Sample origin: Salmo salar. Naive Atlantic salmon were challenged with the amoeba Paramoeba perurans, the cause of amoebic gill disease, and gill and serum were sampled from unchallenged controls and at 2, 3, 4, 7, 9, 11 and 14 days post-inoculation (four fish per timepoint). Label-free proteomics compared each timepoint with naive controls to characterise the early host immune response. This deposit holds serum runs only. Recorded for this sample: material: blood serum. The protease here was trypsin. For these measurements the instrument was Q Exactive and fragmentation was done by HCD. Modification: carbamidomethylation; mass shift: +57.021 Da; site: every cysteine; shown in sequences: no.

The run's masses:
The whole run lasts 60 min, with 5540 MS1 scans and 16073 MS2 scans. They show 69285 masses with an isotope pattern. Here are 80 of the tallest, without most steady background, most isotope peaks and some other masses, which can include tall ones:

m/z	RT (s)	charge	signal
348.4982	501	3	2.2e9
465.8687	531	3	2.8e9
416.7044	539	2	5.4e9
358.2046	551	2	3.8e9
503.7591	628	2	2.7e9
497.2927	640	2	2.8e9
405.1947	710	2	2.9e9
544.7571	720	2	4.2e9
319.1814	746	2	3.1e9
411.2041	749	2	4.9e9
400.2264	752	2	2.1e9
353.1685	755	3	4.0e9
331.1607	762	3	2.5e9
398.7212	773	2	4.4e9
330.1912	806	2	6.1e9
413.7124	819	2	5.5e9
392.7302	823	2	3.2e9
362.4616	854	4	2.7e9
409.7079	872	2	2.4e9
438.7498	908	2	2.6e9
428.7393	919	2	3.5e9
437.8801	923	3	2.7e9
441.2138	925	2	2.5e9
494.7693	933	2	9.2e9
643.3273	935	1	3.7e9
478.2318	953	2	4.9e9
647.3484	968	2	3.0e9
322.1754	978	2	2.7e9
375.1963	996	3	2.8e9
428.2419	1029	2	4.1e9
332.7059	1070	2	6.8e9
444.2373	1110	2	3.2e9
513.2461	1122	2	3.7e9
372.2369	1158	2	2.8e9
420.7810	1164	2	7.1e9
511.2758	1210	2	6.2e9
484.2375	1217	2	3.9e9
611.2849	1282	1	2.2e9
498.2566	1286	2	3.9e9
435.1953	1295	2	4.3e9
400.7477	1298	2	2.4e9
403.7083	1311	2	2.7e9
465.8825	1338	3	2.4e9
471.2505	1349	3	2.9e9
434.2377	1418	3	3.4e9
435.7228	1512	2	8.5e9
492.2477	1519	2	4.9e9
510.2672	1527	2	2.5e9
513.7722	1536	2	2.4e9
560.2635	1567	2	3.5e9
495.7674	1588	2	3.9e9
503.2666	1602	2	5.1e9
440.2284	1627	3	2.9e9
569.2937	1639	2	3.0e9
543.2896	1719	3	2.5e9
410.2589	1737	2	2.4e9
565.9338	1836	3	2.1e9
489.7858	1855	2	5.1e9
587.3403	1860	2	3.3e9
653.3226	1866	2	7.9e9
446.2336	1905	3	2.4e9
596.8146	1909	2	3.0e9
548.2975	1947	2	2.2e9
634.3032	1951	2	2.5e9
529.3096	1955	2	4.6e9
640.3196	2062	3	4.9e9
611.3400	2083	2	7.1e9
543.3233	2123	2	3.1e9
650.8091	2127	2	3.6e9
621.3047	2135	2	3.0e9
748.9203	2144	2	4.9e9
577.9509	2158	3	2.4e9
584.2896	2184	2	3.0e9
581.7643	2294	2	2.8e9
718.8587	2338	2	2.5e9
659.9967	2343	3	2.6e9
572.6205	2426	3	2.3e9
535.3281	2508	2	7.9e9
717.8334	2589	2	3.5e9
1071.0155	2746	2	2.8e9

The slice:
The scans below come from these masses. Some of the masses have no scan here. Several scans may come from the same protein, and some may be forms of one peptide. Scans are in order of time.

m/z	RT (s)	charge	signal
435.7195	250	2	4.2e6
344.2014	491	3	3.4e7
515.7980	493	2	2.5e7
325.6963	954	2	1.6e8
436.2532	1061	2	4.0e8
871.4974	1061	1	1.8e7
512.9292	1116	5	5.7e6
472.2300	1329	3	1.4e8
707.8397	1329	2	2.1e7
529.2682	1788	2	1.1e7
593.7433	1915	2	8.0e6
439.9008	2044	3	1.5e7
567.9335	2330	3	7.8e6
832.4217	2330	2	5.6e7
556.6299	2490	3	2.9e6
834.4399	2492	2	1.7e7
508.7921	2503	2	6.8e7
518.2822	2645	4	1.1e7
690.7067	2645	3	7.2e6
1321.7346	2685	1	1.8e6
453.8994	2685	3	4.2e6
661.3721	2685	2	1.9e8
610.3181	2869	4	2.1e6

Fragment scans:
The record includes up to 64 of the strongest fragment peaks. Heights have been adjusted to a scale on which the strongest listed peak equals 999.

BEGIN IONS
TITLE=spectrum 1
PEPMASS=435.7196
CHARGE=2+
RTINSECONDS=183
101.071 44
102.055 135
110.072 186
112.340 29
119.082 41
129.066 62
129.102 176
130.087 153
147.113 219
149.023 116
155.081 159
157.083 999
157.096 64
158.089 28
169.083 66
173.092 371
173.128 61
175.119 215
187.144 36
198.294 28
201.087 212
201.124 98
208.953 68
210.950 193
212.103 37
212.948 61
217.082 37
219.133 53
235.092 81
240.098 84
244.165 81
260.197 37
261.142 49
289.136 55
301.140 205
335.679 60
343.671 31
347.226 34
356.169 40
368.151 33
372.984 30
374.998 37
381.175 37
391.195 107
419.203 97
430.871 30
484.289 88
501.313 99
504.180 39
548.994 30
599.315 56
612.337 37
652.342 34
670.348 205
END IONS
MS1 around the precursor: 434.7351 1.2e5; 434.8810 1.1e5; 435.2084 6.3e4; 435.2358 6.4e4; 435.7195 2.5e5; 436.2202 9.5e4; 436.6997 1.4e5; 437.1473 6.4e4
Fragment ions: immonium E = 102.055; immonium H = 110.072; y_1-H2O = 129.102; y_1-NH3 = 130.087; y_1 = 147.113; a_2 = 173.092; b_2 = 201.087; y_2 = 260.197; y_6++ = 335.679; y_3 = 347.226; y_7-H2O++ = 391.195; y_4 = 484.289; y_5 = 599.315; y_6-H2O = 652.342; y_6 = 670.348
Likeliest peptide: AEADHSLK [very strong, 99%]

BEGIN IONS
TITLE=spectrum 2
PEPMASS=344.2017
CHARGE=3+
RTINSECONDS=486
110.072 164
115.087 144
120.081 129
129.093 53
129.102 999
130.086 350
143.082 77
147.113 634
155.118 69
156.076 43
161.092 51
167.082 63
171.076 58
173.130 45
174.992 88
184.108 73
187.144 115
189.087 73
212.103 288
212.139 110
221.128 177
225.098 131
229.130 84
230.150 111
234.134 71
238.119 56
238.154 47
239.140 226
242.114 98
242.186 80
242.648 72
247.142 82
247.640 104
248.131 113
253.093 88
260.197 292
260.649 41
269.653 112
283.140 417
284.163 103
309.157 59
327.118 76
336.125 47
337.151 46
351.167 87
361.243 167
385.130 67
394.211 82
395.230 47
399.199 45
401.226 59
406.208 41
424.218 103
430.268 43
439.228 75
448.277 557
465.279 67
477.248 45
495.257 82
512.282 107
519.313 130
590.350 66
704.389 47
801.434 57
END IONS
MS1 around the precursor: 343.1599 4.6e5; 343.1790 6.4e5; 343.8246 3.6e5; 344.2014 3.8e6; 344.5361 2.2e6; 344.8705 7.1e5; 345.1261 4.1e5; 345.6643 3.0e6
Fragment ions: internal AA-CO = 115.087; y_1-H2O = 129.102; y_1-NH3 = 130.086; internal AA = 143.082; y_1 = 147.113; internal ST-CO = 161.092; internal ST-H2O = 171.076; internal PN-CO = 184.108; internal ST = 189.087; internal PN = 212.103; b_2-H2O = 212.139; b_4++ = 221.128; b_2 = 230.150; y_2-H2O = 242.186; b_5-H2O++ = 247.640; b_5-NH3++ = 248.131; y_2 = 260.197; internal PNA = 283.140; y_3 = 361.243; y_8++ = 401.226; b_4-NH3 = 424.218; y_4-H2O = 430.268; y_4 = 448.277; y_9++ = 465.279; b_5-NH3 = 495.257; b_5 = 512.282; y_5 = 519.313; y_6 = 590.350; y_7 = 704.389
Likeliest peptide: TKPNAASTLK [very strong, 99%]

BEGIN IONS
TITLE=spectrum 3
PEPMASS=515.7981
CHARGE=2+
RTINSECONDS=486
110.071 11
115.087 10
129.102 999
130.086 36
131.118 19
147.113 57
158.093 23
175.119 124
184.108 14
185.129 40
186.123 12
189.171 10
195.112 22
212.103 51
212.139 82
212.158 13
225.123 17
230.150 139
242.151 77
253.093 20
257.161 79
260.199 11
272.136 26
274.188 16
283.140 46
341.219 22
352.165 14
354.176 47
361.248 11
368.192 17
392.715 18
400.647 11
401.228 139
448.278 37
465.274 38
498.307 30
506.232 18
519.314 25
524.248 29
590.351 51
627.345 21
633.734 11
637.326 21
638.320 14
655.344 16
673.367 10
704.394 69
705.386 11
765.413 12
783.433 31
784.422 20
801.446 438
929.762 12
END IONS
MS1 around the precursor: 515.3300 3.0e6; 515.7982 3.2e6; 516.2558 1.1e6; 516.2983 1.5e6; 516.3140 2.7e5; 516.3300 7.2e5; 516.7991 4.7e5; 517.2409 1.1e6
The same neutral mass as scan 2, at another charge and at about the same time. Shared peaks include that scan's y_2, y_3, y_4, y_5, y_6, y_7, y_8++ and y_9++.
Fragment ions: y_1-H2O = 129.102; y_1-NH3 = 130.086; y_1 = 147.113; b_2-H2O = 212.139; b_2 = 230.150; y_2 = 260.199; internal PNA = 283.140; internal PNAA = 354.176; y_3 = 361.248; y_8-NH3++ = 392.715; y_8++ = 401.228; y_4 = 448.278; y_9++ = 465.274; y_5 = 519.314; y_6 = 590.351; y_7 = 704.394; y_8-H2O = 783.433; y_8-NH3 = 784.422; y_8 = 801.446
Likeliest peptide: TKPNAASTLK [very strong, 99%]

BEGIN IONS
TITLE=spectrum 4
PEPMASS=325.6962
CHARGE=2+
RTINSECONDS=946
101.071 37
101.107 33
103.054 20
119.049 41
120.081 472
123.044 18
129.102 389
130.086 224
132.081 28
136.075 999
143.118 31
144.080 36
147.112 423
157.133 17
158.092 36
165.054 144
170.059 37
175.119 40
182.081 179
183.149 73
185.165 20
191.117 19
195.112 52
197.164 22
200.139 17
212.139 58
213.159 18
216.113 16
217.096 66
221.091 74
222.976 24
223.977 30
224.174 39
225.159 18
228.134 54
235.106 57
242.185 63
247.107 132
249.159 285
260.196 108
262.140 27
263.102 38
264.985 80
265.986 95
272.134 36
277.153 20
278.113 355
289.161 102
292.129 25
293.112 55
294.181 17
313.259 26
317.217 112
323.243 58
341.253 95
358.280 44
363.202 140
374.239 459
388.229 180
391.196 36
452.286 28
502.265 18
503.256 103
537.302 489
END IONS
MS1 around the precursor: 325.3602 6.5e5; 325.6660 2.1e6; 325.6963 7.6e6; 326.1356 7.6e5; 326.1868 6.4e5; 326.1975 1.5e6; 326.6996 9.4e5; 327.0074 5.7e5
Fragment ions: -
Likeliest peptide: none found

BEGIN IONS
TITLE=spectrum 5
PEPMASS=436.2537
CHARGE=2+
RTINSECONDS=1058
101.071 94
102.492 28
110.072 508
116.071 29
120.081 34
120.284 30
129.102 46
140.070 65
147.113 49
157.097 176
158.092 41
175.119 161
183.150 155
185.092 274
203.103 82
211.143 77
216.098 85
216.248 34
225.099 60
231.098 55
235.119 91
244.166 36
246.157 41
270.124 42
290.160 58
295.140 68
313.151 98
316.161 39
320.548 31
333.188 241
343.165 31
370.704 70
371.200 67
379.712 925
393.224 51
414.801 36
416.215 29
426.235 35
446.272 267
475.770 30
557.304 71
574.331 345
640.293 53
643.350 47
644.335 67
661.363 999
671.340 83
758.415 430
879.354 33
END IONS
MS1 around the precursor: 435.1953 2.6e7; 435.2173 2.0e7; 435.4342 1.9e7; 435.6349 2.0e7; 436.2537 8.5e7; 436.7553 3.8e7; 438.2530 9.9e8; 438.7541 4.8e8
Fragment ions: immonium Q = 101.071; internal PS-CO = 157.097; y_1-NH3 = 158.092; y_1 = 175.119; a_2 = 183.150; internal PS = 185.092; b_2 = 211.143; internal SQ = 216.098; y_2 = 246.157; internal PSQ-H2O = 295.140; internal PSQ = 313.151; y_3-NH3 = 316.161; y_3 = 333.188; y_7-H2O++ = 370.704; y_7-NH3++ = 371.200; y_7++ = 379.712; internal SQLS = 416.215; b_4 = 426.235; y_4 = 446.272; y_5-NH3 = 557.304; y_5 = 574.331; y_6-H2O = 643.350; y_6-NH3 = 644.335; y_6 = 661.363; y_7 = 758.415
Likeliest peptide: IPSQLSAR [very strong, 99%]

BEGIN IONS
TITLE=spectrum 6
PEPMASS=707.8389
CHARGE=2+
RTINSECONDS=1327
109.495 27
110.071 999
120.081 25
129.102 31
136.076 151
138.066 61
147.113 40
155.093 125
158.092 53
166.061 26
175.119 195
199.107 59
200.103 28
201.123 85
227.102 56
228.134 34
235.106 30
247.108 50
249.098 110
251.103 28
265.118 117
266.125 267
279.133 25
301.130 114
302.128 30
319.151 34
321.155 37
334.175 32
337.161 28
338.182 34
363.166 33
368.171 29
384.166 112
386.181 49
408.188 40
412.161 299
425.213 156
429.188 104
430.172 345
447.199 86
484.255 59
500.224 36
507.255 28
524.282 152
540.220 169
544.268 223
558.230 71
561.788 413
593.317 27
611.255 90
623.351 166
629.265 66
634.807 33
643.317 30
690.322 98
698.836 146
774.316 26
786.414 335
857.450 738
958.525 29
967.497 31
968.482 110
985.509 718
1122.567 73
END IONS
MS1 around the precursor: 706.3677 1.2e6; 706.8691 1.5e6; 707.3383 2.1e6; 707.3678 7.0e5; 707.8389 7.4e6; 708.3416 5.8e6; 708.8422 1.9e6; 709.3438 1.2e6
Fragment ions: immonium H = 110.071; immonium Y = 136.076; y_1-NH3 = 158.092; y_1 = 175.119; internal QA = 200.103; internal AY = 235.106; internal SY = 251.103; a_2 = 265.118; internal HQ = 266.125; internal YH = 301.130; y_2-NH3 = 321.155; internal AYV = 334.175; internal HQA = 337.161; y_2 = 338.182; internal QAY = 363.166; y_3-NH3 = 408.188; b_3-H2O = 412.161; y_3 = 425.213; internal YHQ = 429.188; b_3 = 430.172; y_8-H2O++ = 484.255; internal YHQA = 500.224; y_4-NH3 = 507.255; y_4 = 524.282; b_4-H2O = 540.220; b_4 = 558.230; y_9++ = 561.788; b_5-H2O = 611.255; y_5 = 623.351; b_5 = 629.265; y_10-NH3++ = 634.807; y_10++ = 643.317; parent-H2O++ = 698.836; b_6-H2O = 774.316; y_6 = 786.414; y_7 = 857.450; y_8-H2O = 967.497; y_8-NH3 = 968.482; y_8 = 985.509; y_9 = 1122.567
Likeliest peptide: EYHQAYVVSYR [very strong, 99%]

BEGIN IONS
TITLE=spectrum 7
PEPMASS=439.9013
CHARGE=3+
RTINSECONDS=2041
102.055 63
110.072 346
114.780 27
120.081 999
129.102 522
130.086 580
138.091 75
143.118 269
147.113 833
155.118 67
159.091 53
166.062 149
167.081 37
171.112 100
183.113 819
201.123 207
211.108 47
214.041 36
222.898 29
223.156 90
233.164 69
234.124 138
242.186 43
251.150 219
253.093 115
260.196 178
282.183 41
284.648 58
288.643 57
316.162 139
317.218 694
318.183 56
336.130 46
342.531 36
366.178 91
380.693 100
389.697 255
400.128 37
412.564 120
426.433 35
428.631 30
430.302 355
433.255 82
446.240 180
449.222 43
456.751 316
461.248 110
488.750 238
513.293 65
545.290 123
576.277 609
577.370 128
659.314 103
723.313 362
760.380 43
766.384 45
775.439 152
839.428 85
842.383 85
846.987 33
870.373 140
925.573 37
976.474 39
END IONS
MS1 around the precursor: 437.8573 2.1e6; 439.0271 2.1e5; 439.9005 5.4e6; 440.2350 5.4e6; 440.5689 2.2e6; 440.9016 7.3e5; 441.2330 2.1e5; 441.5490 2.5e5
Fragment ions: a_1 = 102.055; immonium H = 110.072; immonium F = 120.081; y_1-H2O = 129.102; y_1-NH3 = 130.086; internal LG-CO = 143.118; y_1 = 147.113; internal LG = 171.112; a_2 = 201.123; b_2-H2O = 211.108; internal LH-CO = 223.156; y_2-H2O = 242.186; internal LH = 251.150; internal HD = 253.093; y_2 = 260.196; b_5-H2O++ = 288.643; y_3 = 317.218; internal FLG = 318.183; internal LHD = 366.178; internal HDM(ox) = 400.128; y_4 = 430.302; y_8-CH4SO++ = 456.751; b_4-H2O = 461.248; y_8++ = 488.750; y_9-CH4SO++ = 513.293; y_9++ = 545.290; b_5-H2O = 576.277; y_5 = 577.370; b_6-H2O = 723.313; y_7-CH4SO = 775.439; y_7 = 839.428; b_7-H2O = 870.373
Likeliest peptide: EVLHDM(ox)FLGLK [very strong, 99%]

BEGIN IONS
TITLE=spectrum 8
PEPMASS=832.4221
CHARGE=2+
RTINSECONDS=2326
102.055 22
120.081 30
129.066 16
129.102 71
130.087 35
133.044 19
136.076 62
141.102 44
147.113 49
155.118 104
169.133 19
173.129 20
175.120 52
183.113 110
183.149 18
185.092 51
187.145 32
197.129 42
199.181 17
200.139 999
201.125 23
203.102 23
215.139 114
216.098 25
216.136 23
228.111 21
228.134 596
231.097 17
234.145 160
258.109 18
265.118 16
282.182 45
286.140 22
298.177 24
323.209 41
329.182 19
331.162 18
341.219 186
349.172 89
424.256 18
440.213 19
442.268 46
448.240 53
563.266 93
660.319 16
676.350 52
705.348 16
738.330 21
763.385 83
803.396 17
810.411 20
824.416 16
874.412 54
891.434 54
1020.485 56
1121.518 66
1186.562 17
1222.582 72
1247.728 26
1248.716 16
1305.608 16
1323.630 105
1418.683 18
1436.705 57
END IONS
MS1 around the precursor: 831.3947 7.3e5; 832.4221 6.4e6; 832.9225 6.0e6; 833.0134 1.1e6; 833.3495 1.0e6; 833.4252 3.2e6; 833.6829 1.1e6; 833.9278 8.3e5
Fragment ions: immonium E = 102.055; y_1-H2O = 129.102; y_1-NH3 = 130.087; y_1 = 147.113; internal SL-CO = 173.129; internal SL-H2O = 183.113; internal TT-H2O = 185.092; internal LT-CO = 187.145; internal LT-H2O = 197.129; a_2 = 200.139; internal SL = 201.125; internal TT = 203.102; internal LT = 215.139; internal QS = 216.098; y_2-H2O = 216.136; b_2 = 228.134; internal TE = 231.097; y_2 = 234.145; internal EQ = 258.109; b_3-H2O = 323.209; internal QSL = 329.182; y_3-H2O = 331.162; b_3 = 341.219; y_3 = 349.172; b_4-H2O = 424.256; b_4 = 442.268; y_4 = 448.240; y_5 = 563.266; y_6 = 676.350; y_7 = 763.385; y_8-NH3 = 874.412; y_8 = 891.434; y_9 = 1020.485; y_11 = 1222.582; y_12-H2O = 1305.608; y_12 = 1323.630; y_13 = 1436.705
Likeliest peptide: NILTTTEQSLDVDSK [very strong, 99%]

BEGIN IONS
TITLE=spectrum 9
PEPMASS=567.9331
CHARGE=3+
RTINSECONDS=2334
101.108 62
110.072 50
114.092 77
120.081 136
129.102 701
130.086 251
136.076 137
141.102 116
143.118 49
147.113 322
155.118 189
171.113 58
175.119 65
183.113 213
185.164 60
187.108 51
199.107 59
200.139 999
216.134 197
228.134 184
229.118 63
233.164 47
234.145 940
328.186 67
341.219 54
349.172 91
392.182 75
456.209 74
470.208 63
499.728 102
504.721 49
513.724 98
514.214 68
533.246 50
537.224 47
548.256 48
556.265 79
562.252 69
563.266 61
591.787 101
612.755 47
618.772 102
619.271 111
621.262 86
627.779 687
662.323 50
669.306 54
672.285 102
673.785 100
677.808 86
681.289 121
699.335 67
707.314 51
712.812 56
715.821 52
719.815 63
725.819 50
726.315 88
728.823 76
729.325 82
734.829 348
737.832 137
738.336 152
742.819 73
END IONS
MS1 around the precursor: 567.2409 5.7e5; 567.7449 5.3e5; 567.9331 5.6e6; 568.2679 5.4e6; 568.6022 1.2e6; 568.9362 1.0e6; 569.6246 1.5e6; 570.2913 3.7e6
Fragment ions: immonium K = 101.108; y_1-H2O = 129.102; y_1-NH3 = 130.086; y_1 = 147.113; a_2 = 200.139; y_2-H2O = 216.134; b_2 = 228.134; internal LD = 229.118; y_2 = 234.145; internal LDV = 328.186; b_3 = 341.219; y_3 = 349.172; parent-NH3+++ = 562.252; y_5 = 563.266; y_12-H2O++ = 672.285; y_12++ = 681.289; y_13-H2O++ = 728.823; y_13-NH3++ = 729.325; y_13++ = 737.832; y_13++ isotope = 738.336
Likeliest peptide: NILTTTEQSLDVDSK and a calcium ion in place of two protons (+37.947 Da), position not fixed by the fragments [weak, 40%]; alternatively anything else [weak, 60%]

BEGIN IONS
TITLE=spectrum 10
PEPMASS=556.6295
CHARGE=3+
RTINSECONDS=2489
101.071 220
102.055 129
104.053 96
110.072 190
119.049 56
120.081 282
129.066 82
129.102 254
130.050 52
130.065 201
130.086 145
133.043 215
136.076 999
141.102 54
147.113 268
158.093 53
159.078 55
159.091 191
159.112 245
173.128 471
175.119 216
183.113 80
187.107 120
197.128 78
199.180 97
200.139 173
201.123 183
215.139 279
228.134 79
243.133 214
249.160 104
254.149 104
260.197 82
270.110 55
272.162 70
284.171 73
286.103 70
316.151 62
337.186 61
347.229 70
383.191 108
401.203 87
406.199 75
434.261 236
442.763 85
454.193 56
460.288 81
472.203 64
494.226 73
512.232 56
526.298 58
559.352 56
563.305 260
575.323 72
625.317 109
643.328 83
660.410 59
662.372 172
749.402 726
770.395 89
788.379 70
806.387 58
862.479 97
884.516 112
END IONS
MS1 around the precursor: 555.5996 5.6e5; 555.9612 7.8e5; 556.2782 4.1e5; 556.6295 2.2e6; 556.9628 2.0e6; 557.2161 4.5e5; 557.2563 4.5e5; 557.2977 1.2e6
Fragment ions: immonium E = 102.055; y_1-H2O = 129.102; y_1-NH3 = 130.086; immonium Y = 136.076; y_1 = 147.113; internal GT = 159.078; internal SV-CO = 159.112; internal IS-CO = 173.128; internal IS-H2O = 183.113; internal SV = 187.107; internal IS = 201.123; a_2 = 215.139; b_2 = 243.133; y_2 = 260.197; a_3 = 272.162; internal SVE = 316.151; y_3 = 347.229; b_4-H2O = 383.191; b_4 = 401.203; internal LEY = 406.199; y_4 = 434.261; y_5 = 563.305; b_6-H2O = 625.317; b_6 = 643.328; y_6 = 662.372; y_7 = 749.402; b_7-H2O = 788.379; b_7 = 806.387; y_8 = 862.479
Likeliest peptide: LEGTLEYISVESSIK [very strong, 99%]

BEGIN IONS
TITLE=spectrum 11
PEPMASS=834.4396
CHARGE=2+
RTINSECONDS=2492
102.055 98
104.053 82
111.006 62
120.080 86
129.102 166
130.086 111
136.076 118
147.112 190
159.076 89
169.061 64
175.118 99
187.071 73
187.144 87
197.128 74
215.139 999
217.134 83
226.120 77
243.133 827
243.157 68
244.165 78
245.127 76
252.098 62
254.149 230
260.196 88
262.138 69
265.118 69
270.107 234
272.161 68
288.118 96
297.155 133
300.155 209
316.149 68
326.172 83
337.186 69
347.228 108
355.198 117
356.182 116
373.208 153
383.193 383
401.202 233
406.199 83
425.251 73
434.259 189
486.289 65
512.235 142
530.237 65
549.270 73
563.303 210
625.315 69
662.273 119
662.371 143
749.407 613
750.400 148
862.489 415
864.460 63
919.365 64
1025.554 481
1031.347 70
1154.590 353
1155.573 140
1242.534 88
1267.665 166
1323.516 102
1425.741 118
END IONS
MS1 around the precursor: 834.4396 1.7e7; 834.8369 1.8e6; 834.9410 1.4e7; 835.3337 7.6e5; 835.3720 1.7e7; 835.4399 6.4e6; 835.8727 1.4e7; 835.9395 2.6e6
The same neutral mass as scan 10, at another charge and at about the same time. The peaks in common include that scan's y_1, y_2, y_3, y_4, y_5, y_6, y_7 and y_8.
Fragment ions: immonium E = 102.055; y_1-H2O = 129.102; y_1-NH3 = 130.086; immonium Y = 136.076; y_1 = 147.112; internal GT = 159.076; internal EG-H2O = 169.061; internal EG = 187.071; a_2 = 215.139; b_2 = 243.133; y_2 = 260.196; internal EGT-H2O = 270.107; a_3 = 272.161; internal EGT = 288.118; b_3 = 300.155; internal SVE = 316.149; y_3 = 347.228; a_4 = 373.208; b_4-H2O = 383.193; b_4 = 401.202; internal LEY = 406.199; y_4 = 434.259; y_5 = 563.303; b_6-H2O = 625.315; y_6 = 662.371; y_7 = 749.407; y_8 = 862.489; y_9 = 1025.554; y_10 = 1154.590; y_11 = 1267.665; y_13 = 1425.741
Likeliest peptide: LEGTLEYISVESSIK [very strong, 99%]

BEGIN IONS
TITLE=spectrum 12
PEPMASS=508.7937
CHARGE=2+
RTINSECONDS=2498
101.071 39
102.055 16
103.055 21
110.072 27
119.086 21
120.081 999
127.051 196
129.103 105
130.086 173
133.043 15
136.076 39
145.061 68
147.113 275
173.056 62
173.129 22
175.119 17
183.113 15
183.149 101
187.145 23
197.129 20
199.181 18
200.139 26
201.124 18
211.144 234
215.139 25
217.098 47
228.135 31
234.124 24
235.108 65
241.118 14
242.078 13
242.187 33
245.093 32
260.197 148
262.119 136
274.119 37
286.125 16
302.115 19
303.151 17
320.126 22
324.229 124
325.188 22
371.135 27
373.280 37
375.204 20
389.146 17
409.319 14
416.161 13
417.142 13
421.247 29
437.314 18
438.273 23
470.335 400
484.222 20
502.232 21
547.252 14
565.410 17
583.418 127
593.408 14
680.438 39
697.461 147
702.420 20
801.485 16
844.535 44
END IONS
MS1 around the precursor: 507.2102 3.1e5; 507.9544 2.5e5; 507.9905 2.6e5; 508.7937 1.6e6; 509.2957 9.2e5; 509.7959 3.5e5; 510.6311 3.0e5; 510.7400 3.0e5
Fragment ions: immonium F = 120.081; y_1-H2O = 129.103; y_1-NH3 = 130.086; a_2 = 145.061; y_1 = 147.113; b_2 = 173.056; internal LP-CO = 183.149; internal NL-CO = 200.139; internal LP = 211.144; internal NL = 228.135; internal FN-CO = 234.124; y_2-H2O = 242.187; y_2 = 260.197; internal FN = 262.119; b_3-H2O = 302.115; b_3 = 320.126; internal LPL = 324.229; internal NLP = 325.188; y_3 = 373.280; internal FNL = 375.204; b_4-H2O = 416.161; b_4-NH3 = 417.142; internal LPLI = 437.314; internal NLPL = 438.273; y_4 = 470.335; b_5 = 547.252; y_5 = 583.418; y_6-NH3 = 680.438; y_6 = 697.461; y_7 = 844.535
Likeliest peptide: GDFNLPLIK [very strong, 99%]

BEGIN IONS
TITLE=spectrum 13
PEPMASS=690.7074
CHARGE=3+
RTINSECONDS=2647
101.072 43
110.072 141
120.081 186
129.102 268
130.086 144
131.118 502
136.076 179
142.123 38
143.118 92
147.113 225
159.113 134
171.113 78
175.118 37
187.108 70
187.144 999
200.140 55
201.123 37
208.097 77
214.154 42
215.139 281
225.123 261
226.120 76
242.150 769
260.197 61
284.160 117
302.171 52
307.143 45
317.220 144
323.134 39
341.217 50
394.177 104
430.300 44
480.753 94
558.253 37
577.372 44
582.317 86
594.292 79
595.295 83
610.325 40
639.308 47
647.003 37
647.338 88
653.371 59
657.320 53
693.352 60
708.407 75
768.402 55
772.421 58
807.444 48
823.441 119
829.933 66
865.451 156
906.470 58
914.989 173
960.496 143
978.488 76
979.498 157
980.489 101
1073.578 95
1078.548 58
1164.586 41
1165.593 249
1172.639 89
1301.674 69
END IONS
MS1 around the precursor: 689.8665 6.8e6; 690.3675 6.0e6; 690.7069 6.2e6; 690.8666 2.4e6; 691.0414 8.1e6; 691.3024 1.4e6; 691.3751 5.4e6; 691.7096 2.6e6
Relative to scan 7, the neutral mass is about 752.42 Da heavier. Shared peaks include that scan's y_1, y_2, y_3, y_4 and y_5.
Fragment ions: immonium Q = 101.072; immonium H = 110.072; immonium F = 120.081; y_1-H2O = 129.102; y_1-NH3 = 130.086; internal VA-CO = 143.118; y_1 = 147.113; y_3++ = 159.113; internal VA = 171.113; a_2 = 214.154; b_2-NH3 = 225.123; b_2 = 242.150; y_2 = 260.197; y_3 = 317.220; b_3 = 341.217; y_4 = 430.300; y_8++ = 480.753; y_5 = 577.372; y_16+++ = 610.325; y_6 = 708.407; y_13++ = 772.421; y_7 = 823.441; y_14++ = 829.933; y_15++ = 865.451; y_16-NH3++ = 906.470; y_16++ = 914.989; y_8 = 960.496; b_9-NH3 = 980.489; y_9 = 1073.578; y_10 = 1172.639; y_11 = 1301.674
Likeliest peptide: LQVADNKEVLHDMFLGLK [very strong, 99%]

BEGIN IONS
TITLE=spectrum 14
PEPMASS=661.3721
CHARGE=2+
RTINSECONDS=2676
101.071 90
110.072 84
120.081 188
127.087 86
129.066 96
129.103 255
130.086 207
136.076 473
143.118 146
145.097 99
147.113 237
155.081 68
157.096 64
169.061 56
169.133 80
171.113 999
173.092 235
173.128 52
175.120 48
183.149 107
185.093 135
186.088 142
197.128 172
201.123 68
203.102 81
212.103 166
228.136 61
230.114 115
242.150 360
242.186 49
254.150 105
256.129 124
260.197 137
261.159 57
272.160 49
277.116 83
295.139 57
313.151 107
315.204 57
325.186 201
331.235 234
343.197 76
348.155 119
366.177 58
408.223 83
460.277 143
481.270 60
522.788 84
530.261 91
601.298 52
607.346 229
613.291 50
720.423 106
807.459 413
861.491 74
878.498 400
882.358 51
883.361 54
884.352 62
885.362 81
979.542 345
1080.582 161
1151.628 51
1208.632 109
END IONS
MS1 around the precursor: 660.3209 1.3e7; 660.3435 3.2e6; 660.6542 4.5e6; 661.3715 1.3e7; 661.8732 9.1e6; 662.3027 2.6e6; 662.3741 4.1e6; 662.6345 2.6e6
Fragment ions: internal GA-CO = 101.071; immonium F = 120.081; internal GA = 129.066; y_1-H2O = 129.103; y_1-NH3 = 130.086; a_2 = 143.118; internal AT-CO = 145.097; y_1 = 147.113; internal AT-H2O = 155.081; b_2 = 171.113; internal AT = 173.092; internal SI-CO = 173.128; internal TT-H2O = 185.093; internal SI = 201.123; internal TT = 203.102; internal GAT-H2O = 212.103; internal GAT = 230.114; b_3 = 242.150; y_2-H2O = 242.186; internal ASI-H2O = 254.150; y_2 = 260.197; internal IF = 261.159; internal ASI = 272.160; internal FE = 277.116; a_4 = 315.204; b_4-H2O = 325.186; y_3 = 331.235; b_4 = 343.197; internal FEA = 348.155; y_4 = 460.277; y_9-H2O++ = 481.270; y_5 = 607.346; y_6 = 720.423; y_7 = 807.459; y_8 = 878.498; y_9 = 979.542; y_10 = 1080.582; y_11 = 1151.628
Likeliest peptide: LGATTASIFEALK [very strong, 99%]

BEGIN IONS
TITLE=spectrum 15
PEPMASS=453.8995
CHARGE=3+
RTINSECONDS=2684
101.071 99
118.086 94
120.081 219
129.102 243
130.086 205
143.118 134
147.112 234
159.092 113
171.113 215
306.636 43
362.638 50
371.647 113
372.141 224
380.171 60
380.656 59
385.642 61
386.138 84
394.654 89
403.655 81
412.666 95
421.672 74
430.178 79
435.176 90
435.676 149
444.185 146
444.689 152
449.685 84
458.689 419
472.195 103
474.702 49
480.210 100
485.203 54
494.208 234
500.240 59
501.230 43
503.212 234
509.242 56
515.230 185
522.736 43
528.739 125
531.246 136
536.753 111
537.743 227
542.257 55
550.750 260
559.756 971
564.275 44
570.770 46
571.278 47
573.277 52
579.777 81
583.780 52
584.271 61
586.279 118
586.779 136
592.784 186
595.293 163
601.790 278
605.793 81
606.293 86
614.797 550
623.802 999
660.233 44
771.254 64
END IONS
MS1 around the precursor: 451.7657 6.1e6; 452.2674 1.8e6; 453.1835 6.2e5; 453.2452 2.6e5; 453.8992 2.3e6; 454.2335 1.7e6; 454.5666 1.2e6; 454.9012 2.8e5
Fragment ions: immonium F = 120.081; y_1-H2O = 129.102; y_1-NH3 = 130.086; a_2 = 143.118; y_1 = 147.112; b_2 = 171.113; y_4-H2O = 480.210; y_9-H2O++ = 500.240; y_11-NH3++ = 586.779; y_11++ = 595.293; y_12-H2O++ = 614.797; y_12++ = 623.802
Likeliest peptide: LGATTASIFEALK plus a calcium ion in place of two protons (+37.947 Da), site not determined [weak, 40%]; alternatively anything else [weak, 60%]

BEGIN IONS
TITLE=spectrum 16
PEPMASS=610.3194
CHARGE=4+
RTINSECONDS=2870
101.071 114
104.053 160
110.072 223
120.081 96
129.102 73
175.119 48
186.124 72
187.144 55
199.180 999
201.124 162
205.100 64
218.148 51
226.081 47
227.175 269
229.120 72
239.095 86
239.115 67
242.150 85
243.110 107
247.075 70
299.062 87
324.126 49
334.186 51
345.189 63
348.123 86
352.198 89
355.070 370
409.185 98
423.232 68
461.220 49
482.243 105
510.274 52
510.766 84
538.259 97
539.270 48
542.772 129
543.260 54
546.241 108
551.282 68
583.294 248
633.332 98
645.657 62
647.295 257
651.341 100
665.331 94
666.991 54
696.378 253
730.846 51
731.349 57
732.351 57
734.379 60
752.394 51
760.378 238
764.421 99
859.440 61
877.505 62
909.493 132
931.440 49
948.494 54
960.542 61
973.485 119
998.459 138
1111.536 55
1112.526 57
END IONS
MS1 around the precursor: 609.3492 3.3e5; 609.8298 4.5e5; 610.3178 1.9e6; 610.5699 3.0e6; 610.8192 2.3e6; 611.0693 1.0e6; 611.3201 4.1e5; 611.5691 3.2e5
Fragment ions: immonium Q = 101.071; immonium M = 104.053; immonium H = 110.072; y_1 = 175.119; a_2 = 199.180; y_3++ = 205.100; b_2 = 227.175; internal TH = 239.115; internal IQ = 242.150; internal QN = 243.110; internal MD = 247.075; internal LTH-H2O = 334.186; y_3-CH4SO = 345.189; internal TMD = 348.123; internal LTH = 352.198; y_3 = 409.185; internal LTHA = 423.232; y_4-CH4SO = 482.243; y_9-NH3++ = 542.772; y_4 = 546.241; y_9++ = 551.282; y_5-CH4SO = 583.294; y_11-CH4SO++ = 633.332; y_5 = 647.295; y_11++ = 665.331; y_6-CH4SO = 696.378; y_12++ = 730.846; y_12++ isotope = 731.349; y_6 = 760.378; b_7 = 764.421; y_7 = 859.440; b_8 = 877.505; y_8-CH4SO = 909.493; b_9-H2O = 960.542; y_8 = 973.485
Likeliest peptide: IILTHADLTMDIQNVITHSM(ox)R [very strong, 99%]

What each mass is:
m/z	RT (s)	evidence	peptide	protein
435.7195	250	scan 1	AEADHSLK	apobb.1
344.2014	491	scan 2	TKPNAASTLK	apobb.1
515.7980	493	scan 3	TKPNAASTLK	apobb.1
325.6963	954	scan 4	unknown	-
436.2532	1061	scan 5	IPSQLSAR	apobb.1
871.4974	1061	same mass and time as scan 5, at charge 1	IPSQLSAR	apobb.1
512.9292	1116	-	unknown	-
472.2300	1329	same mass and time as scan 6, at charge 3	EYHQAYVVSYR	a variant or close relative of Alpha-2-macroglobulin isoform X2 (A0ABM3FAW6)
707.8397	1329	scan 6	EYHQAYVVSYR	a variant or close relative of Alpha-2-macroglobulin isoform X2 (A0ABM3FAW6)
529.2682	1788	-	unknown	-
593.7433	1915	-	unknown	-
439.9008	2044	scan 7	EVLHDM(ox)FLGLK	apobb.1
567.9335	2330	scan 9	NILTTTEQSLDVDSK with a calcium ion in place of two protons (+37.947 Da); the site is not settled (only a guess)	apobb.1, if the peptide is right
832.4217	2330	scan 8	NILTTTEQSLDVDSK	apobb.1
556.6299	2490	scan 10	LEGTLEYISVESSIK	apobb.1
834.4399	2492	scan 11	LEGTLEYISVESSIK	apobb.1
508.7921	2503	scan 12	GDFNLPLIK	apobb.1
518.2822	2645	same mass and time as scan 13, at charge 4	LQVADNKEVLHDMFLGLK	apobb.1
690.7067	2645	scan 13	LQVADNKEVLHDMFLGLK	apobb.1
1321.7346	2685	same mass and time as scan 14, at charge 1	LGATTASIFEALK	apobb.1
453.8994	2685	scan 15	LGATTASIFEALK + a calcium ion in place of two protons (+37.947 Da) (site open) (only a guess)	apobb.1, if the peptide is right
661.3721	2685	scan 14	LGATTASIFEALK	apobb.1
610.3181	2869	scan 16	IILTHADLTMDIQNVITHSM(ox)R	apobb.1

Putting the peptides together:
- Scans 1, 2, 3, 5, 7, 8, 10, 11, 12, 13, 14 and 16: 10 peptides of Apolipoprotein B-100 isoform X1 (apobb.1, A0A1S3M8X5). These scans cover residues 2998-3012, 3055-3067, 3141-3150, 3153-3161, 3166-3188, 3390-3410, 3467-3474 and 3504-3521 of its 3630 residues. Scans 9 and 15 may belong here too.